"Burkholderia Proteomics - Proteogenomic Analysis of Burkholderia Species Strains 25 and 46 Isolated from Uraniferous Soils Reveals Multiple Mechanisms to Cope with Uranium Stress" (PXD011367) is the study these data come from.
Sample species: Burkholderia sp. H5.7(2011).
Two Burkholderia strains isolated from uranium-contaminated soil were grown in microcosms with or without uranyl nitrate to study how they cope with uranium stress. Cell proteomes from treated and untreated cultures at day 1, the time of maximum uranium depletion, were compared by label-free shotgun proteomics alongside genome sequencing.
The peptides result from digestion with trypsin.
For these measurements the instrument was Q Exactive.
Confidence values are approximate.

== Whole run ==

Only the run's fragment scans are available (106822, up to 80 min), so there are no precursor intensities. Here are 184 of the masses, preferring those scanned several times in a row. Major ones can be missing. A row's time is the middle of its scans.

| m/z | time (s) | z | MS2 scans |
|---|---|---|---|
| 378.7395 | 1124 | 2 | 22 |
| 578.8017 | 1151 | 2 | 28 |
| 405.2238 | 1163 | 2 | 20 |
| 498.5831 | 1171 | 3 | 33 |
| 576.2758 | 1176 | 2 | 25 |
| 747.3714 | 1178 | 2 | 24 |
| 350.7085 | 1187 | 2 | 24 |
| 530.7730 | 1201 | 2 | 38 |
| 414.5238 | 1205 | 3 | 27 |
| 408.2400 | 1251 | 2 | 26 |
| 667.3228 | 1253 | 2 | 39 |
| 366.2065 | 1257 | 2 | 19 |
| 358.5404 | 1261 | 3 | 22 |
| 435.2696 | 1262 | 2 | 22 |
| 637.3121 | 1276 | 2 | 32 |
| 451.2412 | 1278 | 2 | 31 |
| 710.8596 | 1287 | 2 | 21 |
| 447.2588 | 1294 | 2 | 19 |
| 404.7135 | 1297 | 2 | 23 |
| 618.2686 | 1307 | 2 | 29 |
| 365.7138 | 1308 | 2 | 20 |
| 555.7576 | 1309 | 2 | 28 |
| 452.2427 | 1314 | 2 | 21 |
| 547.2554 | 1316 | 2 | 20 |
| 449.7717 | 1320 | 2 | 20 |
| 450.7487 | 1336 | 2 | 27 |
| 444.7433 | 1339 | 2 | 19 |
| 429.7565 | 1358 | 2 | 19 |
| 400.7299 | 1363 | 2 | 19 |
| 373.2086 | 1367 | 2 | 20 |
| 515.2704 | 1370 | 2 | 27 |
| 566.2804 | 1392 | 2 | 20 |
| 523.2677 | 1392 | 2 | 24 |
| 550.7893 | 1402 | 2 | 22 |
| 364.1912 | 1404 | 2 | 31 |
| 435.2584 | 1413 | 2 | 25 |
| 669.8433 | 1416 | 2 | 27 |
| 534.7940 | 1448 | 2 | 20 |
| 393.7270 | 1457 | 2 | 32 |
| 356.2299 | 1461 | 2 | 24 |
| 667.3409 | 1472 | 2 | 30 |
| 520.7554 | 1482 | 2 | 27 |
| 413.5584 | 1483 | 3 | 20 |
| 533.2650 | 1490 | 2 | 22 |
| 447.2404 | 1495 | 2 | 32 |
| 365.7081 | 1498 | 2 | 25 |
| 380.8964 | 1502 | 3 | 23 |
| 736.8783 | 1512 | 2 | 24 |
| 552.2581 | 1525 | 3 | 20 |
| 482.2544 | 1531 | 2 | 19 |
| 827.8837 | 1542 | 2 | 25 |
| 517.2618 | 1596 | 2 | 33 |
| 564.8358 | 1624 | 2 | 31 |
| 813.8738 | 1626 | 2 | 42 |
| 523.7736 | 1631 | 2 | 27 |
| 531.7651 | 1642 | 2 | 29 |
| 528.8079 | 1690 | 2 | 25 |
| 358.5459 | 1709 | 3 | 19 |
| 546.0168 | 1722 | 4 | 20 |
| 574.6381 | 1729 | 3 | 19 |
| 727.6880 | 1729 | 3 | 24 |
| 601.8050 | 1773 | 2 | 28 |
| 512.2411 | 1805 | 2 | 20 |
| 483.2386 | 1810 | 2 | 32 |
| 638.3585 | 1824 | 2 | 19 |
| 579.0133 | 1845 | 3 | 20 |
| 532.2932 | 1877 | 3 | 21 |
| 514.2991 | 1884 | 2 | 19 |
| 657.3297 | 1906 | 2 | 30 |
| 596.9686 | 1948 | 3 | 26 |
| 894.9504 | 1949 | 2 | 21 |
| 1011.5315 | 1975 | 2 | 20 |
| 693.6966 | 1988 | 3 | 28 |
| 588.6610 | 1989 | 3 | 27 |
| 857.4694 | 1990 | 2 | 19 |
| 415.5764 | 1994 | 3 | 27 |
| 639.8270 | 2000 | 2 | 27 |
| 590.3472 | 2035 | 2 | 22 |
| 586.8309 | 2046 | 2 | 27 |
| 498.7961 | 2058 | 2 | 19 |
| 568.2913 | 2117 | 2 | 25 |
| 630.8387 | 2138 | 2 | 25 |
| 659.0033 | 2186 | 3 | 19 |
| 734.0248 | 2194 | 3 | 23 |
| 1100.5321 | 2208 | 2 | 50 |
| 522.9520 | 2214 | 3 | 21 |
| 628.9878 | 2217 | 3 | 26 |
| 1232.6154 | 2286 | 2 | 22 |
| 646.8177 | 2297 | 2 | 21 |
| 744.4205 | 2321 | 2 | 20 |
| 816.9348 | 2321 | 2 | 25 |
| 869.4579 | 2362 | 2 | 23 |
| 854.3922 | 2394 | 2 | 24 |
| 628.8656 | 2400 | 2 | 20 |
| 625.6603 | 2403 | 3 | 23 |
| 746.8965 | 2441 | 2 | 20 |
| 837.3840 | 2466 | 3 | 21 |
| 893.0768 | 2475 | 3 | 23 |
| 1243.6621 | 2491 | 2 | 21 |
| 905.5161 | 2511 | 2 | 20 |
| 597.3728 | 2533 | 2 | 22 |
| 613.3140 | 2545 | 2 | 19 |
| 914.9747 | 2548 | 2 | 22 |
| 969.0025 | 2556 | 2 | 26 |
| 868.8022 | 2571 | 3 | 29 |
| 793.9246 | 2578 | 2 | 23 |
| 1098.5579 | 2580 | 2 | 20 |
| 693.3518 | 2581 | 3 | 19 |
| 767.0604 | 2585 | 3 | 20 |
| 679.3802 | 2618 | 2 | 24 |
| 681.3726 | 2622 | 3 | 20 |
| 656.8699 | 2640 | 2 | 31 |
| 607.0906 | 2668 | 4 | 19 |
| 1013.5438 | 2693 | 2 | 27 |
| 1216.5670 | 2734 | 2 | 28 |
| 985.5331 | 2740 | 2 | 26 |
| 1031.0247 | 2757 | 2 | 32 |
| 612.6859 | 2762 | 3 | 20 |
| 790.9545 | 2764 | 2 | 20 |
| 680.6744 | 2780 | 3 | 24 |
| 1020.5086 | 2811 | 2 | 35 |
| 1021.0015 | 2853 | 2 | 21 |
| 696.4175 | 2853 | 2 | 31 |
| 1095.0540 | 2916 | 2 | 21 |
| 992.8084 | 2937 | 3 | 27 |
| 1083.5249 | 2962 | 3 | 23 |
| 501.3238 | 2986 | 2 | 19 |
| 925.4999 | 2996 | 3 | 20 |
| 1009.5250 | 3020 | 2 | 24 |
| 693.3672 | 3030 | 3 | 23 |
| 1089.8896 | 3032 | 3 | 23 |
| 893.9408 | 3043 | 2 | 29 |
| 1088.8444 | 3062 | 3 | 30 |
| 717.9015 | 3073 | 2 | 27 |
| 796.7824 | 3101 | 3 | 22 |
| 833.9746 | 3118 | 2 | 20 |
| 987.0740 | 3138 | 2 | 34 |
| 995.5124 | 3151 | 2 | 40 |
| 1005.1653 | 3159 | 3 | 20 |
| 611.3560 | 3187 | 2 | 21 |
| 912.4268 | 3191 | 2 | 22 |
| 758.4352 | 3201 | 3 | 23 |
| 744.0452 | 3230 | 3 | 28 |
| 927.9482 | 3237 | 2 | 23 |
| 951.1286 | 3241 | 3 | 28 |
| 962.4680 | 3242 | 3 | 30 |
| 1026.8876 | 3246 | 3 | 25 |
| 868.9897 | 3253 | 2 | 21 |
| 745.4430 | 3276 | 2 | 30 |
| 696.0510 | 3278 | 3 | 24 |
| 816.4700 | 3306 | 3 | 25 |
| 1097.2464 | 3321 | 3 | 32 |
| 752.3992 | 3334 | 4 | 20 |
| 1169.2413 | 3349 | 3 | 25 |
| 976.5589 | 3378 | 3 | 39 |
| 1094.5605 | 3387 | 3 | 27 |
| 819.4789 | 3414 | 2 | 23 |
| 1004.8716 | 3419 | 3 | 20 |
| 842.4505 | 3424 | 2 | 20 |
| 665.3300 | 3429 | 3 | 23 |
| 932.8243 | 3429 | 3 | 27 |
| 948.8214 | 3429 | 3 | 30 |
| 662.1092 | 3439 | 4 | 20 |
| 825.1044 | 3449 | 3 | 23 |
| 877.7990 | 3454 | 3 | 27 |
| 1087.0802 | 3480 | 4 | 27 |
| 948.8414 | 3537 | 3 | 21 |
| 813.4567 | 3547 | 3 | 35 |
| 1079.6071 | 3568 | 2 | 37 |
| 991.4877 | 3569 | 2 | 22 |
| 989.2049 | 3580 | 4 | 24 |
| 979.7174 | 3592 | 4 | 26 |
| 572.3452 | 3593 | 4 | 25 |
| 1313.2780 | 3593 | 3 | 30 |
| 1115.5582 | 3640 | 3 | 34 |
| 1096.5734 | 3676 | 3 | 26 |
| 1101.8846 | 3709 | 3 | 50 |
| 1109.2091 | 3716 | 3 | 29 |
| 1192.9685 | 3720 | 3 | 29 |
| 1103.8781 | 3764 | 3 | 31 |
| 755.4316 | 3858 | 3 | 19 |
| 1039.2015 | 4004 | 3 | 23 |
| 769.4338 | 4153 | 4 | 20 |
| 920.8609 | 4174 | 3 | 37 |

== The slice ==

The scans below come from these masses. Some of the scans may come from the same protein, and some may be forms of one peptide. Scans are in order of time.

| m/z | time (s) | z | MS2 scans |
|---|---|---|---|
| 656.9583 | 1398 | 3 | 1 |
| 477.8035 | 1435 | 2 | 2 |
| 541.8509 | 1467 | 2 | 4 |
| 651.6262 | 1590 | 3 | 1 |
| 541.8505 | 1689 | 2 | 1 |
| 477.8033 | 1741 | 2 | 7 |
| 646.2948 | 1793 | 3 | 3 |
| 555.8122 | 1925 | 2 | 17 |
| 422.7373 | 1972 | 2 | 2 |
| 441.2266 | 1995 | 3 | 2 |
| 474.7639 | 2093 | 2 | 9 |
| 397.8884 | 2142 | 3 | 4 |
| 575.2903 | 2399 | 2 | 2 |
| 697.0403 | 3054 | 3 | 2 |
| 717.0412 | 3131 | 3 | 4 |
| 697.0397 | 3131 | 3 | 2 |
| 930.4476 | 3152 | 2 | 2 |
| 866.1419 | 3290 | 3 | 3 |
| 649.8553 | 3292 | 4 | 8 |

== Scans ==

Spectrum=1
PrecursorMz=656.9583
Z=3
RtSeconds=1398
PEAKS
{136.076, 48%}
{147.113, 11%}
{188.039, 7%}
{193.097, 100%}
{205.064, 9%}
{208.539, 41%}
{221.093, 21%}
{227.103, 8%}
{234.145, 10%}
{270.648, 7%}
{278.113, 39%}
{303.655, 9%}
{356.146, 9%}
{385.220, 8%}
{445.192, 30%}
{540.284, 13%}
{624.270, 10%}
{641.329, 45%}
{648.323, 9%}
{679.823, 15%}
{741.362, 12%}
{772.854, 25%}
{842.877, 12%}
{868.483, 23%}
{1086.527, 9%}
Labelled peaks:
136.076  imm(Y)
147.113  y1
193.097  a2
205.064  internal GM[+15.9949]
221.093  b2
270.648  y4++
278.113  b3
385.220  y3-H2O
540.284  y4
641.329  y5
679.823  y12++
772.854  y14++
1086.527  y9
Possible sequences:
  GYGM[+15.9949]GESGQAM[+15.9949]NITHQQK - 90%

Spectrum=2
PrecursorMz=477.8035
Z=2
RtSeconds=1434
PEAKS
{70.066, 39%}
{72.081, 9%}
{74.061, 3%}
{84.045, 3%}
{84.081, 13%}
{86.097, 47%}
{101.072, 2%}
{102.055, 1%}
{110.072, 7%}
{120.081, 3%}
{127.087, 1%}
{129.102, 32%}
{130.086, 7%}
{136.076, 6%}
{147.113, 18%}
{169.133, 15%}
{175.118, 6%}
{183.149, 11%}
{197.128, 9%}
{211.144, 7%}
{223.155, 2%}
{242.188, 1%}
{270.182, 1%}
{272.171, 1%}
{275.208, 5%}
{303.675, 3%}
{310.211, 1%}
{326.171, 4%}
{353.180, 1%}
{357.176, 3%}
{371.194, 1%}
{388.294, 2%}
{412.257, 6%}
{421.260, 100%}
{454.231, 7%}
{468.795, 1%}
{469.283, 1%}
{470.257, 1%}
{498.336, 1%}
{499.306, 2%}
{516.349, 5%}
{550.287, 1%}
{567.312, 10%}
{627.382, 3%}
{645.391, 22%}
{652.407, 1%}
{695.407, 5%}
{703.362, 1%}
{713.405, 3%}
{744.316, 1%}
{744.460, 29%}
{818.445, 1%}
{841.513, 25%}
Labelled peaks:
70.066  imm(P)
72.081  imm(V)
84.045  imm(E-H2O)
84.081  imm(K-NH3)
86.097  imm(L/I)
101.072  imm(Q)
102.055  imm(E)
129.102  y1-H2O
130.086  y1-NH3
147.113  y1
169.133  internal PV-CO
183.149  a2
197.128  internal PV
211.144  b2
275.208  y2
310.211  b3
326.171  internal PVE
353.180  internal EQL-H2O
357.176  internal VEQ
371.194  internal EQL
388.294  y3
412.257  y7-H2O++
421.260  y7++
454.231  internal PVEQ
468.795  p-H2O++
470.257  internal VEQL
498.336  y4-H2O
516.349  y4
550.287  b5-NH3
567.312  b5
627.382  y5-H2O
645.391  y5
695.407  internal PVEQLK
744.460  y6
841.513  y7
Possible sequences:
  LPVEQLKK - 99%

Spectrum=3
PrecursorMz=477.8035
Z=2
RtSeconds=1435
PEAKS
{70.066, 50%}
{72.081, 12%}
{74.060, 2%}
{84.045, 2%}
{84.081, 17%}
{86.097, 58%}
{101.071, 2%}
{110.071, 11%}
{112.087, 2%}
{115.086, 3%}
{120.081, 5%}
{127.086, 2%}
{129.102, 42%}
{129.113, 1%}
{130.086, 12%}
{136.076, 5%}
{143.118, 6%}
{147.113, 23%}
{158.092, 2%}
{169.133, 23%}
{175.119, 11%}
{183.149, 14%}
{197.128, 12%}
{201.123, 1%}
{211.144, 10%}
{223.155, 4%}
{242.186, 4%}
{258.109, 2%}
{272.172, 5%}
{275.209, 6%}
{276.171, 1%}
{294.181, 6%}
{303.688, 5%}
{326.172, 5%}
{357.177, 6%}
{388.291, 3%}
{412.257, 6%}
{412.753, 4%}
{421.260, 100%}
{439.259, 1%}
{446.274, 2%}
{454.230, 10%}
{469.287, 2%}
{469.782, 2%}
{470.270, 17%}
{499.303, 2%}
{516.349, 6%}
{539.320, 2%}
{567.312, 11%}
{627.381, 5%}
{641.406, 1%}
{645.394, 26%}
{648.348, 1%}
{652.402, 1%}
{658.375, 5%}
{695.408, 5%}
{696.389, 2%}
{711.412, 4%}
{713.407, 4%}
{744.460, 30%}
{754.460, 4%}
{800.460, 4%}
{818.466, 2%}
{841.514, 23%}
Same precursor as scan 2 and at about the same time. Recurring here: that scan's y1, y2, y3, y4, y5, y6, y7 and y7++.
Labelled peaks:
70.066  imm(P)
72.081  imm(V)
84.045  imm(E-H2O)
84.081  imm(K-NH3)
86.097  imm(L/I)
101.071  imm(Q)
129.102  y1-H2O
130.086  y1-NH3
147.113  y1
169.133  internal PV-CO
183.149  a2
197.128  internal PV
211.144  b2
242.186  internal LK
258.109  internal EQ
275.209  y2
326.172  internal PVE
357.177  internal VEQ
388.291  y3
412.257  y7-H2O++
421.260  y7++
439.259  b4
454.230  internal PVEQ
469.287  p-NH3++
516.349  y4
539.320  a5
567.312  b5
627.381  y5-H2O
645.394  y5
695.408  internal PVEQLK
744.460  y6
841.514  y7
Possible sequences:
  LPVEQLKK - 99%

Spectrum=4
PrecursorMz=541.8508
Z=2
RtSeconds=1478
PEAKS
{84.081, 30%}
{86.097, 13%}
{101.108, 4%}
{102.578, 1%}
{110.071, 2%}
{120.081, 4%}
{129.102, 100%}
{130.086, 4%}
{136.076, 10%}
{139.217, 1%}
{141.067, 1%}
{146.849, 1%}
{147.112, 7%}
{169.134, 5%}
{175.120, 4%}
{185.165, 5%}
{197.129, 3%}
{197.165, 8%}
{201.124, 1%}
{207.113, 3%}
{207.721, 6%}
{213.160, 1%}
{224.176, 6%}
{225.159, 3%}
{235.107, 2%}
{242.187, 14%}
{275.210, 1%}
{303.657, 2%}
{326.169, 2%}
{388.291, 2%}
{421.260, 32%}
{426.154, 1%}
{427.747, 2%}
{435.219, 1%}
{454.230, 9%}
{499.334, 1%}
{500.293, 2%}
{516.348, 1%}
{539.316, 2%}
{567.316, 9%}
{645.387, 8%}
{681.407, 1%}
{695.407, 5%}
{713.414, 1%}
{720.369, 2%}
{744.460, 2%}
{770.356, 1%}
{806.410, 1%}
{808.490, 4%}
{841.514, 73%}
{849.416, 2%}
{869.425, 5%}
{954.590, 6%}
Compared with scan 2, the neutral mass is about 128.09 Da heavier. The peaks in common include scan 2's y1, y2, y3, y4, y5, y6, y7 and y7++. Shifted by that mass: scan 2's b5 to 695.407 (b6 here).
Labelled peaks:
84.081  imm(K-NH3)
86.097  imm(L/I)
101.108  a1
129.102  y1-H2O
130.086  y1-NH3
147.112  y1
169.134  internal PV-CO
197.129  internal PV
224.176  b2-H2O
225.159  b2-NH3
242.187  b2
275.210  y2
326.169  internal PVE
388.291  y3
421.260  y7++
454.230  internal PVEQ
516.348  y4
567.316  internal PVEQL
645.387  y5
695.407  b6
744.460  y6
808.490  b7
841.514  y7
954.590  y8
Possible sequences:
  KLPVEQLKK - 99%

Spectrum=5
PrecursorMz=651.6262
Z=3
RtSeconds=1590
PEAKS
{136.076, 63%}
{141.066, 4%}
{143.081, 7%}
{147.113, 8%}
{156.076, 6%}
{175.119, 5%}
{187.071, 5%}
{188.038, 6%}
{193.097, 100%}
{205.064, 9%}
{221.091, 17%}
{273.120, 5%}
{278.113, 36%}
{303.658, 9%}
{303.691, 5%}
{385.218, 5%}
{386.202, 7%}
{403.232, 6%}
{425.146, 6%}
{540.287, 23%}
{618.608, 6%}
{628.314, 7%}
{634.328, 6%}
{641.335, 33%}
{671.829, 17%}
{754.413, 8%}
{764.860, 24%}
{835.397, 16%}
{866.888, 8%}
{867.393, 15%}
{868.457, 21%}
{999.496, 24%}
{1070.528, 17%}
Against scan 1, the neutral mass is about 16.00 Da lighter. Recurring here: that scan's b2, b3, y1, y4 and y5. Moved by the same mass, divided by the ion's charge: that scan's y9 to 1070.528, y12++ to 671.829, y14++ to 764.860.
Labelled peaks:
136.076  imm(Y)
147.113  y1
187.071  internal GE
193.097  a2
205.064  internal GM[+15.9949]
221.091  b2
273.120  internal SGQ
278.113  b3
385.218  y3-H2O
386.202  y3-NH3
403.232  y3
425.146  b4
540.287  y4
628.314  y11++
641.335  y5
671.829  y12++
754.413  y6
764.860  y14++
866.888  y16++
867.393  y16++ isotope
868.457  y7
999.496  y8
1070.528  y9
Possible sequences:
  GYGM[+15.9949]GESGQAMNITHQQK - 99%

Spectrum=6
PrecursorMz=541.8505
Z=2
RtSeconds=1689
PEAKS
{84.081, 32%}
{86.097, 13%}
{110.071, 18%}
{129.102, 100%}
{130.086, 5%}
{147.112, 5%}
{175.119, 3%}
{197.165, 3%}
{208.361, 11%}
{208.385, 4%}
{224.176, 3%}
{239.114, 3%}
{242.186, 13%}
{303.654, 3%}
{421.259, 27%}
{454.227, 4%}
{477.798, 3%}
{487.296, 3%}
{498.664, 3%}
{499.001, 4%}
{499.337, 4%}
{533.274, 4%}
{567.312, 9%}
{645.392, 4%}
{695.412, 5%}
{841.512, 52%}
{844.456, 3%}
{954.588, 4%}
The same precursor as scan 4, but 4 min later. Shared peaks include that scan's b2, b6, y1, y5, y7, y7++ and y8.
Labelled peaks:
84.081  imm(K-NH3)
86.097  imm(L/I)
129.102  y1-H2O
130.086  y1-NH3
147.112  y1
224.176  b2-H2O
242.186  b2
421.259  y7++
454.227  internal PVEQ
477.798  y8++
567.312  internal PVEQL
645.392  y5
695.412  b6
841.512  y7
954.588  y8
Possible sequences:
  KLPVEQLKK - 98%

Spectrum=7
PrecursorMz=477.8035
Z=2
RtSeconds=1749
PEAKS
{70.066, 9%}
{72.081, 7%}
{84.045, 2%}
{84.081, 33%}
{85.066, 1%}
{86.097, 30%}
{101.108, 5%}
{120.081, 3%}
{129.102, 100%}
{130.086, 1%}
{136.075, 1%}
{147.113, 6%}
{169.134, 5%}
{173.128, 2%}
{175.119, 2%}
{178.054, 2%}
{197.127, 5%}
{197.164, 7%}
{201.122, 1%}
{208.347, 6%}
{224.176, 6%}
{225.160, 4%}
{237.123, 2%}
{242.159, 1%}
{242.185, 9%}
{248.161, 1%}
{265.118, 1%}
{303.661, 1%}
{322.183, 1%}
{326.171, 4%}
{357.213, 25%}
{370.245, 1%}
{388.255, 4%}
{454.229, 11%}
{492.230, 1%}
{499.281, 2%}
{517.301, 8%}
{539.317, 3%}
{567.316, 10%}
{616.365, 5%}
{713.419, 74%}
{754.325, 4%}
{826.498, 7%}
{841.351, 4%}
Relative to scan 6, the neutral mass is about 128.09 Da lighter. Recurring here: scan 6's b2 and y1. Moved by the same mass, divided by the ion's charge: scan 6's y5 to 517.301 (y4 here), y7 to 713.419 (y6 here), y7++ to 357.213 (y6++ here), y8 to 826.498 (y7 here).
Labelled peaks:
70.066  imm(P)
72.081  imm(V)
84.045  imm(E-H2O)
84.081  imm(K-NH3)
86.097  imm(L/I)
101.108  a1
129.102  y1-H2O
130.086  y1-NH3
147.113  y1
169.134  internal PV-CO
197.127  internal PV
224.176  b2-H2O
225.160  b2-NH3
242.185  b2
326.171  internal PVE
357.213  y6++
370.245  y3-H2O
388.255  y3
454.229  internal PVEQ
517.301  y4
567.316  internal PVEQL
616.365  y5
713.419  y6
826.498  y7
Possible sequences:
  KLPVEQLK - 99%

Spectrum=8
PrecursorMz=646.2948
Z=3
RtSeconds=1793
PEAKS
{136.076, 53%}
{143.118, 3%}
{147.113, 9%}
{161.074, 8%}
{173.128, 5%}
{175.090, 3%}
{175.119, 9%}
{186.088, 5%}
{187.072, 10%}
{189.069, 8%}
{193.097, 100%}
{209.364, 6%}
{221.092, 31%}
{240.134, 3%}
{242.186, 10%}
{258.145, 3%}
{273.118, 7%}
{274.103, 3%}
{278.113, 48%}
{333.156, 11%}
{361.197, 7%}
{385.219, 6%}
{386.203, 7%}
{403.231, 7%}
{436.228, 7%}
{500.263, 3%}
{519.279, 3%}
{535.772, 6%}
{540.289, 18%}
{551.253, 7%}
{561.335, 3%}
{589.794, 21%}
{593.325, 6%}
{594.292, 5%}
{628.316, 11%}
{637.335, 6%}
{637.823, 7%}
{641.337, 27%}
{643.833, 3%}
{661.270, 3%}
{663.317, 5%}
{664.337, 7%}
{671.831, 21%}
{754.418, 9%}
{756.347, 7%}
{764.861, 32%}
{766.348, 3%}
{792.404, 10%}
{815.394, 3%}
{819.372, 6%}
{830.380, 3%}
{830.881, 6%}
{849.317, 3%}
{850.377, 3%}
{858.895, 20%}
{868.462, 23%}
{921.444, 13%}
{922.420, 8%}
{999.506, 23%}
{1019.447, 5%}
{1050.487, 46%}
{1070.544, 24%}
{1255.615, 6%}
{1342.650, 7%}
Relative to scan 5, this peptide measures about 15.99 Da lighter. Shared peaks include that scan's y5, y6, y7, y8, y9, y11++, y12++ and y14++. Shifted by that mass, divided by the ion's charge: that scan's y16++ to 858.895.
Labelled peaks:
136.076  imm(Y)
147.113  y1
161.074  internal GM-CO
186.088  internal GQ
187.072  internal GE
189.069  internal GM
193.097  a2
221.092  b2
258.145  y2-NH3
273.118  internal SGQ
274.103  internal GES
278.113  b3
385.219  y3-H2O
386.203  y3-NH3
403.231  y3
500.263  y8++
535.772  y9++
540.289  y4
628.316  y11++
641.337  y5
663.317  y12-NH3++
671.831  y12++
754.418  y6
756.347  y14-NH3++
764.861  y14++
830.380  y15++
849.317  b9-H2O
850.377  y16-NH3++
858.895  y16++
868.462  y7
999.506  y8
1070.544  y9
1255.615  y11
1342.650  y12
Possible sequences:
  GYGMGESGQAMNITHQQK - 99%

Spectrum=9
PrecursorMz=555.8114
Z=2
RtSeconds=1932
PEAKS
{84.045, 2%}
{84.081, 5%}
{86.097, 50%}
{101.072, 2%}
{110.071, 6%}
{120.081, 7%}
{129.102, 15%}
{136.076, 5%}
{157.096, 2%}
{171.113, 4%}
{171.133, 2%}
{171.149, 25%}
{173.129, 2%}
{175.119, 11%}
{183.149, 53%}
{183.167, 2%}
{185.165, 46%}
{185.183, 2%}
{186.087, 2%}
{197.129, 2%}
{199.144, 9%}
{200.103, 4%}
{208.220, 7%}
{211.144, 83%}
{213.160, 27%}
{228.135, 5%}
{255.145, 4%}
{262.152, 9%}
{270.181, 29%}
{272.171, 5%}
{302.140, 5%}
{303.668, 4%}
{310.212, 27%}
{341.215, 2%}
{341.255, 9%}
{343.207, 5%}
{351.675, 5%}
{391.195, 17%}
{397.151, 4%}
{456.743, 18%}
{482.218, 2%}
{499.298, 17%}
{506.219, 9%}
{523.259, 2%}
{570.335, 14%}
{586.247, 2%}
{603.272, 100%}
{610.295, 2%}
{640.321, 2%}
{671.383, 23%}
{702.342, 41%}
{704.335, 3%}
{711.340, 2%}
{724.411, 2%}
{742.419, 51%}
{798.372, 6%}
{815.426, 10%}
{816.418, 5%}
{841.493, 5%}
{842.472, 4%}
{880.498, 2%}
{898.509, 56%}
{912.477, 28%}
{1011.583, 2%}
Labelled peaks:
84.045  imm(E-H2O)
86.097  imm(L/I)
171.149  a2
175.119  y1
199.144  b2
262.152  y2
302.140  y5++
310.212  internal VPI
351.675  y6++
391.195  y3
456.743  y8++
506.219  y4
586.247  y5-NH3
603.272  y5
702.342  y6
815.426  y7
912.477  y8
Possible sequences:
  VVPIVPDESR - 99%
Looks chimeric with: VLGVATAGVAPR (2+, m/z 555.84): b2 213.160, b3 270.181, y2 272.171, y3 343.207, y5 499.298, y6 570.335, y7 671.383, y8 742.419, y9 841.493, y10 898.509

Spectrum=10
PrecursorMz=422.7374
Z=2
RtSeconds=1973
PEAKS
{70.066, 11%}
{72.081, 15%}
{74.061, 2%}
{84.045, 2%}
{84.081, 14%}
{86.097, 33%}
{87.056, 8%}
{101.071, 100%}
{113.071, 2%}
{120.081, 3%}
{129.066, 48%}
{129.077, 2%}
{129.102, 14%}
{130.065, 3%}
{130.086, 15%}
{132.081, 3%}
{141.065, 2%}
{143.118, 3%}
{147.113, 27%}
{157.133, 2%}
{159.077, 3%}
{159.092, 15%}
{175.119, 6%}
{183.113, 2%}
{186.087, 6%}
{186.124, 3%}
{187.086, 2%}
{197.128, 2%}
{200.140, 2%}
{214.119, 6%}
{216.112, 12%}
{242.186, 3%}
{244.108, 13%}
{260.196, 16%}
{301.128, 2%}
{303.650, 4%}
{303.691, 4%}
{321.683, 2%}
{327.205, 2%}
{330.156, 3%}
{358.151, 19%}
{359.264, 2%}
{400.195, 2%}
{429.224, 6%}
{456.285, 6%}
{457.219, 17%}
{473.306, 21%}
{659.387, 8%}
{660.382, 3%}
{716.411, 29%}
Labelled peaks:
72.081  imm(V)
84.081  imm(K-NH3)
86.097  imm(L/I)
87.056  imm(N)
101.071  a2
129.066  b2
129.102  y1-H2O
130.086  y1-NH3
147.113  y1
159.092  imm(W)
186.087  b3
186.124  internal NV-CO
214.119  internal NV
216.112  internal GW-CO
242.186  y2-H2O
244.108  internal GW
260.196  y2
301.128  internal WN
321.683  y5-NH3++
358.151  internal GWN
359.264  y3
400.195  internal WNV
456.285  y4-NH3
457.219  internal GWNV
473.306  y4
659.387  y5
716.411  y6
Possible sequences:
  GAGWNVIK - 99%

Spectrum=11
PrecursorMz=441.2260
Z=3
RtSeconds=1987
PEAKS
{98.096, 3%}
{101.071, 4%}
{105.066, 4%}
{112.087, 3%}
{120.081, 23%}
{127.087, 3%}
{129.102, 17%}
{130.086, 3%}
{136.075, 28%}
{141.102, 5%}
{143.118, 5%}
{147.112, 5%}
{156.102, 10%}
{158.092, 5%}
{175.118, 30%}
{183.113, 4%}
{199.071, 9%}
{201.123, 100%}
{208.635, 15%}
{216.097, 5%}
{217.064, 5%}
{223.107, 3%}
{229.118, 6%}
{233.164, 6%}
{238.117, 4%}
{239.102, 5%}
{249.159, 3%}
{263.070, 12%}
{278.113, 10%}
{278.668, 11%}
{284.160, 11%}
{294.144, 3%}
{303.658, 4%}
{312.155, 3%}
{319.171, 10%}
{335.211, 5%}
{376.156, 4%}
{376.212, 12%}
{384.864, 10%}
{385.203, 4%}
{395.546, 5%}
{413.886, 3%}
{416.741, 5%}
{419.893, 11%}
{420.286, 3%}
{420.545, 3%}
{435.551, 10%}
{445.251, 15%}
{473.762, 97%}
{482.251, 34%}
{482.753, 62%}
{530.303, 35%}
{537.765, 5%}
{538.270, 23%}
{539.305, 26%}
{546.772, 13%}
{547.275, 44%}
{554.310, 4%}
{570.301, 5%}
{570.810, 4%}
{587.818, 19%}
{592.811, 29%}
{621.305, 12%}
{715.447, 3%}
Labelled peaks:
101.071  imm(Q)
112.087  imm(R-NH3)
136.075  imm(Y)
158.092  y1-NH3
175.118  y1
199.071  b2-CH4SO
263.070  b2
278.113  internal GGY
278.668  y4++
312.155  b3-CH4SO
335.211  y5++
376.156  b3
416.741  y6++
419.893  p-CH4SO+++
435.551  p-NH3+++
445.251  y7++
473.762  y8++
530.303  y9++
539.305  y4-NH3
587.818  y10++
Possible sequences:
  M[+15.9949]DLGGYLPQRR - 99%

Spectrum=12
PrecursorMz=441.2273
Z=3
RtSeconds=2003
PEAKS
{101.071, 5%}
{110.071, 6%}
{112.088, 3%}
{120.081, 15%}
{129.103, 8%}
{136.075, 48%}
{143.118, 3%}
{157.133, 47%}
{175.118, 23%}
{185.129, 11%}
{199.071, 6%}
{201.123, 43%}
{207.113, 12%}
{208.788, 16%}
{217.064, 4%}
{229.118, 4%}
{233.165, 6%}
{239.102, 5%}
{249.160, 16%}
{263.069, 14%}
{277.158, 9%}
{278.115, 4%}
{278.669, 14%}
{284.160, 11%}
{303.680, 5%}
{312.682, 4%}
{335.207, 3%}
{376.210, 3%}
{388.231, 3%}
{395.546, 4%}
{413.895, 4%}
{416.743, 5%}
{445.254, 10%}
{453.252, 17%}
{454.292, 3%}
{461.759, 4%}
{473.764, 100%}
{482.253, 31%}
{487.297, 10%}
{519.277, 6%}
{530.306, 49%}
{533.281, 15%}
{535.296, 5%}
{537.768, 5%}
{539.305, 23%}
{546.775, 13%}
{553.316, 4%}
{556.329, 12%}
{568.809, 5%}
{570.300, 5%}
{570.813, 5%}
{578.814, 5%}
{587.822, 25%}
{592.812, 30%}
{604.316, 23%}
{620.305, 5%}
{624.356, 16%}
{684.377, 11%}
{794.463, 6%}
Same precursor as scan 11 and at about the same time. Recurring here: scan 11's y1, y4++, y5++, y6++, y7++, y8++, y9++ and y10++.
Labelled peaks:
101.071  imm(Q)
112.088  imm(R-NH3)
136.075  imm(Y)
175.118  y1
199.071  b2-CH4SO
201.123  internal DL-CO
229.118  internal DL
263.069  b2
278.115  internal GGY
278.669  y4++
335.207  y5++
416.743  y6++
445.254  y7++
473.764  y8++
530.306  y9++
539.305  y4-NH3
556.329  y4
578.814  y10-H2O++
587.822  y10++
Possible sequences:
  M[+15.9949]DLGGYLPQRR - 99%

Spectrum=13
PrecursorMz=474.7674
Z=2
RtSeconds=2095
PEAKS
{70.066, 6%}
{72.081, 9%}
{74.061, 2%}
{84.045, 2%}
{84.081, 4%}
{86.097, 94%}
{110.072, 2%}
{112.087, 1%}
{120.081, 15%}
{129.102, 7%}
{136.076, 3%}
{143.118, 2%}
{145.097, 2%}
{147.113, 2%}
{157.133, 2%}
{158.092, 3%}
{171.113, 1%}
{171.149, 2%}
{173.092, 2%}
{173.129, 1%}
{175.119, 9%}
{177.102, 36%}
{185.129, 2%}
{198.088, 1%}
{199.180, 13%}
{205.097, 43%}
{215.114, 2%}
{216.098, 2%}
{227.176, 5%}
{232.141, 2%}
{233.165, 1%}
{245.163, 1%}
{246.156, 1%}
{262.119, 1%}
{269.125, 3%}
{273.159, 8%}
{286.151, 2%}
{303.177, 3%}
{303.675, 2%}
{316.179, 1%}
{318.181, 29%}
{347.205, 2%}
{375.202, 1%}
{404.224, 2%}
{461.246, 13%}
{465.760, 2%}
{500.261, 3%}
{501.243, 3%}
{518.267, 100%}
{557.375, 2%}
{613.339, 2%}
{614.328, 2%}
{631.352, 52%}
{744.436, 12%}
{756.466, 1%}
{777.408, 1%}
Labelled peaks:
74.061  imm(T)
86.097  imm(L/I)
112.087  imm(R-NH3)
120.081  imm(F)
143.118  internal LG-CO
145.097  internal TA-CO
158.092  y1-NH3
171.113  internal LG
173.092  internal TA
175.119  y1
177.102  a2
198.088  internal GGT-H2O
199.180  internal LL-CO
205.097  b2
215.114  y2-NH3
216.098  internal GGT
227.176  internal LL
232.141  y2
286.151  y3-NH3
303.177  y3
316.179  y7++
318.181  b3
404.224  y4
461.246  y5
465.760  p-H2O++
500.261  y6-H2O
501.243  y6-NH3
518.267  y6
613.339  y7-H2O
614.328  y7-NH3
631.352  y7
744.436  y8
Possible sequences:
  GFLLGGTAGR - 99%

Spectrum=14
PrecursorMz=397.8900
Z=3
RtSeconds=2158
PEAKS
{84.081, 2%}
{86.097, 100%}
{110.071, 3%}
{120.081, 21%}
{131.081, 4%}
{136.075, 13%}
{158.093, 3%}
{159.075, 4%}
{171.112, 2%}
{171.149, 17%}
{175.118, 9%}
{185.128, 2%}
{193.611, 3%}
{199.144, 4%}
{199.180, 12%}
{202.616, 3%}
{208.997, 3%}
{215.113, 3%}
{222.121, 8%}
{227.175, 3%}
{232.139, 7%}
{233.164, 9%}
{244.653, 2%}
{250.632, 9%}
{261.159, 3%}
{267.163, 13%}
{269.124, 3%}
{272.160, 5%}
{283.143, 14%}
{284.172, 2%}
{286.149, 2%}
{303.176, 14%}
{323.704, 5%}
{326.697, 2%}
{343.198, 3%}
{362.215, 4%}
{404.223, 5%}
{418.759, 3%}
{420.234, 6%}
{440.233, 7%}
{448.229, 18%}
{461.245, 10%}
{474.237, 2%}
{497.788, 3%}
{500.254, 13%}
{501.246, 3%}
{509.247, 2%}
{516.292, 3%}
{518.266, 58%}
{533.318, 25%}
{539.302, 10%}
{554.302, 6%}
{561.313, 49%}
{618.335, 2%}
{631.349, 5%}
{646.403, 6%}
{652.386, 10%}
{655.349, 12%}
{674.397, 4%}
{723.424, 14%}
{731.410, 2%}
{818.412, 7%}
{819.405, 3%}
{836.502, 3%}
Against scan 13, this peptide measures about 243.13 Da heavier. Recurring here: scan 13's y1, y2, y3, y4, y5, y6 and y7. Moved by the same mass: that scan's b2 to 448.229 (b4 here), b3 to 561.313 (b5 here).
Labelled peaks:
86.097  imm(L/I)
120.081  imm(F)
131.081  internal GT-CO
158.093  y1-NH3
159.075  internal GT
171.112  internal LG
175.118  y1
193.611  y4-H2O++
199.180  internal LL-CO
202.616  y4++
215.113  y2-NH3
222.121  y5-H2O++
227.175  internal LL
232.139  y2
233.164  internal FL-CO
250.632  y6-H2O++
261.159  internal FL
286.149  y3-NH3
303.176  y3
404.223  y4
420.234  a4
448.229  b4
461.245  y5
500.254  y6-H2O
518.266  y6
533.318  a5
561.313  b5
631.349  y7
646.403  a6
674.397  b6
731.410  b7
Possible sequences:
  SRGFLLGGTAGR - 99%

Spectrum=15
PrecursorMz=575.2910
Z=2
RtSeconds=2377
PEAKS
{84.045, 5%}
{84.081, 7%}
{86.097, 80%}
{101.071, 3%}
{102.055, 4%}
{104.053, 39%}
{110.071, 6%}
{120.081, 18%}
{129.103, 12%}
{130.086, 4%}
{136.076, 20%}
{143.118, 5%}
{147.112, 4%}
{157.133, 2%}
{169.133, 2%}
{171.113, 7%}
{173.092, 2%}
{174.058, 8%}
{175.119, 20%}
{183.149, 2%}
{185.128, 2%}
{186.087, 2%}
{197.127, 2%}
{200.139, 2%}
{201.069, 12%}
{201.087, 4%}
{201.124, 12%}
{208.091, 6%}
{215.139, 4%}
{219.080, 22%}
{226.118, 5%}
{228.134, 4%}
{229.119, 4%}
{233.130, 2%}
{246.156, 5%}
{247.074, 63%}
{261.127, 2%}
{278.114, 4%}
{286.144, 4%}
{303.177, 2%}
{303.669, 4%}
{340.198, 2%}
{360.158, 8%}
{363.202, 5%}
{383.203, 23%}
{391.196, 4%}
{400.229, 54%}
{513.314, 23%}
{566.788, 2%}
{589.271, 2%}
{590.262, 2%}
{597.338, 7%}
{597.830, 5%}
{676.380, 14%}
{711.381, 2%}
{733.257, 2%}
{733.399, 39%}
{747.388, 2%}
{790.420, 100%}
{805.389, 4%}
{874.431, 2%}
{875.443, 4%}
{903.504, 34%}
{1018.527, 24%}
Labelled peaks:
84.045  imm(Q-NH3)
86.097  imm(L/I)
101.071  imm(Q)
104.053  imm(M)
136.076  imm(Y)
143.118  internal LG-CO
171.113  internal LG
175.119  y1
201.124  internal DL-CO
219.080  a2
226.118  internal PQ
228.134  internal LGG
229.119  internal DL
247.074  b2
278.114  internal GGY
303.177  y2
360.158  b3
383.203  y3-NH3
391.196  internal LGGY
400.229  y3
513.314  y4
676.380  y5
733.399  y6
790.420  y7
903.504  y8
1018.527  y9
Possible sequences:
  MDLGGYLPQR - 99%

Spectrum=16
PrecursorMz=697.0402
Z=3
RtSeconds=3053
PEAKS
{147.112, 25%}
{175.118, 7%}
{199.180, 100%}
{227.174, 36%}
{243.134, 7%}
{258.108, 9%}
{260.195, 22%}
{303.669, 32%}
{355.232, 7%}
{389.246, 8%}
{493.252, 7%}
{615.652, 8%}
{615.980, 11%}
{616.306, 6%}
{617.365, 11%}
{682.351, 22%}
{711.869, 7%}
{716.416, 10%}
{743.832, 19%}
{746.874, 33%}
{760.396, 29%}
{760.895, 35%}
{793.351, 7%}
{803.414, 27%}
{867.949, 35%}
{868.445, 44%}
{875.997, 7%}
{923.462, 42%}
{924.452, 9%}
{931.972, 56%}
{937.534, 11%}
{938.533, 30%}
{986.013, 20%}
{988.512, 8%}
Compared with scan 10, the neutral mass is about 1244.64 Da heavier. Shared peaks include that scan's y1, y2 and y6.
Labelled peaks:
147.112  y1
199.180  a2
227.174  b2
243.134  internal EL
258.108  internal QE
260.195  y2
355.232  b3
682.351  y12++
716.416  y6
746.874  y13++
803.414  y14++
867.949  y15++
868.445  y15++ isotope
923.462  y16-NH3++
924.452  b8-H2O
931.972  y16++
988.512  y17++
Possible sequences:
  IIQELESEFRGAGWNVIK - 99%

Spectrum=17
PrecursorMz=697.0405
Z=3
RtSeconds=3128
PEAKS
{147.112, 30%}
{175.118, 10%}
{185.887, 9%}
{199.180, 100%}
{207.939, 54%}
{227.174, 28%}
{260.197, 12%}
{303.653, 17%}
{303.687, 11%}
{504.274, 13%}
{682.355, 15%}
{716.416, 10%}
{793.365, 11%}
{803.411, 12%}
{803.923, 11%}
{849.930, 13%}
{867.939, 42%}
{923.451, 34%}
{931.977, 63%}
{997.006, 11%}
Same precursor as scan 16. The peaks in common include that scan's b2, y1, y2, y6, y12++, y14++, y15++ and y16++.
Labelled peaks:
147.112  y1
199.180  a2
227.174  b2
260.197  y2
682.355  y12++
716.416  y6
803.411  y14++
867.939  y15++
923.451  y16-NH3++
931.977  y16++
Possible sequences:
  IIQELESEFRGAGWNVIK - 90%

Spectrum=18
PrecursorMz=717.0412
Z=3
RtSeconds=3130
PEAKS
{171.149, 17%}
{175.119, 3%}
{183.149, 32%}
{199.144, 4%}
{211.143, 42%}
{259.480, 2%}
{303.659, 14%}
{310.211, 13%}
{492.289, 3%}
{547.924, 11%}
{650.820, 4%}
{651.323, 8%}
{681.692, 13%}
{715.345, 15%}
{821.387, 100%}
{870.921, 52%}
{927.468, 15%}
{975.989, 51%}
Relative to scan 9, this peptide measures about 1038.49 Da heavier. Recurring here: that scan's b2 and y1. Moved by the same mass, divided by the ion's charge: scan 9's y5++ to 821.387 (y14++ here), y6++ to 870.921 (y15++ here), y8++ to 975.989 (y17++ here).
Labelled peaks:
171.149  a2
175.119  y1
183.149  internal PI-CO
199.144  b2
211.143  internal PI
310.211  internal VPI
492.289  y4
650.820  y11++
715.345  y12++
821.387  y14++
870.921  y15++
927.468  y16++
975.989  y17++
Possible sequences:
  VVPIVPDESRTFGMEGLFR - 90%

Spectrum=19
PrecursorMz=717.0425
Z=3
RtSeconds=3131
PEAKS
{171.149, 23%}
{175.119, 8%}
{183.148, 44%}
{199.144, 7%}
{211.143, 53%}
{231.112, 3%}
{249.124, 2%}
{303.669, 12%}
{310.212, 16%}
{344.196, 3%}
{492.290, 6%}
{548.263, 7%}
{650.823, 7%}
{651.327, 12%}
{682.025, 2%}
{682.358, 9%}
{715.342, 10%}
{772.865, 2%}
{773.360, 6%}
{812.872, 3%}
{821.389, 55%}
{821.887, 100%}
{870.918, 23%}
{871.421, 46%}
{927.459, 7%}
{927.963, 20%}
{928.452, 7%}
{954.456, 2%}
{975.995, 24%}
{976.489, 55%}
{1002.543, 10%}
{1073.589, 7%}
The same precursor as scan 18 and at about the same time. The peaks in common include scan 18's y1, y4, y11++, y12++, y14++, y15++, y16++ and y17++.
Labelled peaks:
171.149  a2
175.119  y1
199.144  b2
310.212  internal VPI
492.290  y4
650.823  y11++
715.342  y12++
772.865  y13++
812.872  y14-NH3++
821.389  y14++
821.887  y14++ isotope
870.918  y15++
871.421  y15++ isotope
927.459  y16++
975.995  y17++
976.489  y17++ isotope
Possible sequences:
  VVPIVPDESRTFGMEGLFR - 99%

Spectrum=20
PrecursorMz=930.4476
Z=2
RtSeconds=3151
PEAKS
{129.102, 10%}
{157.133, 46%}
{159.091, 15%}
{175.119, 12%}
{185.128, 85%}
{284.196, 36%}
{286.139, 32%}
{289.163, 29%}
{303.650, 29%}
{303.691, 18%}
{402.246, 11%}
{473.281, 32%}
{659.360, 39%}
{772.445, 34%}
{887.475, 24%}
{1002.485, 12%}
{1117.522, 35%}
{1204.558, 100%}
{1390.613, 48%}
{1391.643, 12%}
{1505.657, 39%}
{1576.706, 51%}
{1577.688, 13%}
Labelled peaks:
157.133  a2
159.091  imm(W)
175.119  y1
185.128  b2
284.196  b3
286.139  internal VAD
289.163  y2
402.246  y3
473.281  y4
659.360  y5
772.445  y6
887.475  y7
1002.485  y8
1117.522  y9
1204.558  y10
1505.657  y12
1576.706  y13
Possible sequences:
  ALVADWSDDDIWALNR - 99%

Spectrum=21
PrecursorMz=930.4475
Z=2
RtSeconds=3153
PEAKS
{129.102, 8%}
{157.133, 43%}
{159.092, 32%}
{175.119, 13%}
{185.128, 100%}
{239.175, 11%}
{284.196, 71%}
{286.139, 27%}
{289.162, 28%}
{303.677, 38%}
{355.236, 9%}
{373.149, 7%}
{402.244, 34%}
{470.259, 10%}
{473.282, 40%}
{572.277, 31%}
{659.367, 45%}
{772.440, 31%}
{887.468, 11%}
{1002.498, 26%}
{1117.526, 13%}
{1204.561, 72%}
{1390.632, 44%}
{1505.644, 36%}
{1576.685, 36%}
Same precursor as scan 20 and at about the same time. The peaks in common include scan 20's y5, y6, y7, y8, y9, y10, y12 and y13.
Labelled peaks:
157.133  a2
159.092  imm(W)
175.119  y1
185.128  b2
284.196  b3
286.139  internal VAD
289.162  y2
355.236  b4
373.149  internal ADW
402.244  y3
470.259  b5
473.282  y4
659.367  y5
772.440  y6
887.468  y7
1002.498  y8
1117.526  y9
1204.561  y10
1390.632  y11
1505.644  y12
1576.685  y13
Possible sequences:
  ALVADWSDDDIWALNR - 99%

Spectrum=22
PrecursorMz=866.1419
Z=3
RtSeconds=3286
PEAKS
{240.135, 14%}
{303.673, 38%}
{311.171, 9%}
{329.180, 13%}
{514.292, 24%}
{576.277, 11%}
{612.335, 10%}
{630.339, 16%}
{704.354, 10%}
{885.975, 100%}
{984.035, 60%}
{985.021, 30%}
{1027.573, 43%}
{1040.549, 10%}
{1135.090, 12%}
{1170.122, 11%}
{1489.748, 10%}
Labelled peaks:
240.135  b2-H2O
311.171  b3-H2O
329.180  b3
514.292  y10++
576.277  y6
612.335  b6-H2O
630.339  b6
704.354  y7
885.975  y17++
984.035  y19++
1027.573  y10
1040.549  y20++
1170.122  y23++
1489.748  y14
Possible sequences:
  EKATSLPVPALDAFEPLLKGTGEGR - 90%

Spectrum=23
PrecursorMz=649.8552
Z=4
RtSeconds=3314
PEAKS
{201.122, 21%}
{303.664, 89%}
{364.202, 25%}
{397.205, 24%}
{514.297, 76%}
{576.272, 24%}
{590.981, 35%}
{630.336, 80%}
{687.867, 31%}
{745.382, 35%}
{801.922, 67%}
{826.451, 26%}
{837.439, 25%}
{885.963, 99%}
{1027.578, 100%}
The same neutral mass as scan 22, at another charge and at about the same time. Shared peaks include that scan's b6, y6, y10, y10++ and y17++.
Labelled peaks:
201.122  internal SL
364.202  b7++
397.205  internal PALD
514.297  y10++
576.272  y6
590.981  y17+++
630.336  b6
687.867  y13++
745.382  y14++
801.922  y15++
826.451  b8
837.439  y16++
885.963  y17++
1027.578  y10
Possible sequences:
  EKATSLPVPALDAFEPLLKGTGEGR - 90%

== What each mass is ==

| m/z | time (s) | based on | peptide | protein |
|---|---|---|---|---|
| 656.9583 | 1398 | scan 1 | GYGM[+15.9949]GESGQAM[+15.9949]NITHQQK | aceE |
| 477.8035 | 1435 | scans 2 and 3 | LPVEQLKK | aceE |
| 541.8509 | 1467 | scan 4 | KLPVEQLKK | aceE |
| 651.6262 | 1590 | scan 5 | GYGM[+15.9949]GESGQAMNITHQQK | aceE |
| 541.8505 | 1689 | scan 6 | KLPVEQLKK | aceE |
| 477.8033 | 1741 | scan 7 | KLPVEQLK | aceE |
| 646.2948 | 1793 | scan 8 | GYGMGESGQAMNITHQQK | aceE |
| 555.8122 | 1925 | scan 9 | VVPIVPDESR | aceE |
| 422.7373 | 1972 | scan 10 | GAGWNVIK | aceE |
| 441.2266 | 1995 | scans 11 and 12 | M[+15.9949]DLGGYLPQRR | aceE |
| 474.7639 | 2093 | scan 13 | GFLLGGTAGR | aceE |
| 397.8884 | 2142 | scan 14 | SRGFLLGGTAGR | aceE |
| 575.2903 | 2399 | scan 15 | MDLGGYLPQR | aceE |
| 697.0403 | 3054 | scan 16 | IIQELESEFRGAGWNVIK | aceE |
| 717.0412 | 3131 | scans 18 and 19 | VVPIVPDESRTFGMEGLFR | aceE |
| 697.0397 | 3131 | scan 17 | IIQELESEFRGAGWNVIK | aceE |
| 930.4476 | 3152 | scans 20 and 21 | ALVADWSDDDIWALNR | aceE |
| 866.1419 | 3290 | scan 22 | EKATSLPVPALDAFEPLLKGTGEGR | aceE |
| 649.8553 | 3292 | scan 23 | EKATSLPVPALDAFEPLLKGTGEGR | aceE |

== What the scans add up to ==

- Scans 1, 2, 3, 4, 5, 6, 7, 8, 9, 10, 11, 12, 13, 14, 15, 16, 17, 18, 19, 20, 21, 22 and 23: 14 peptides of Pyruvate dehydrogenase E1 component (aceE, A0AB74DAP9, Burkholderia ubonensis). These scans cover residues 282-299, 353-368, 400-426, 463-498, 523-541 and 627-638 of its 898 residues.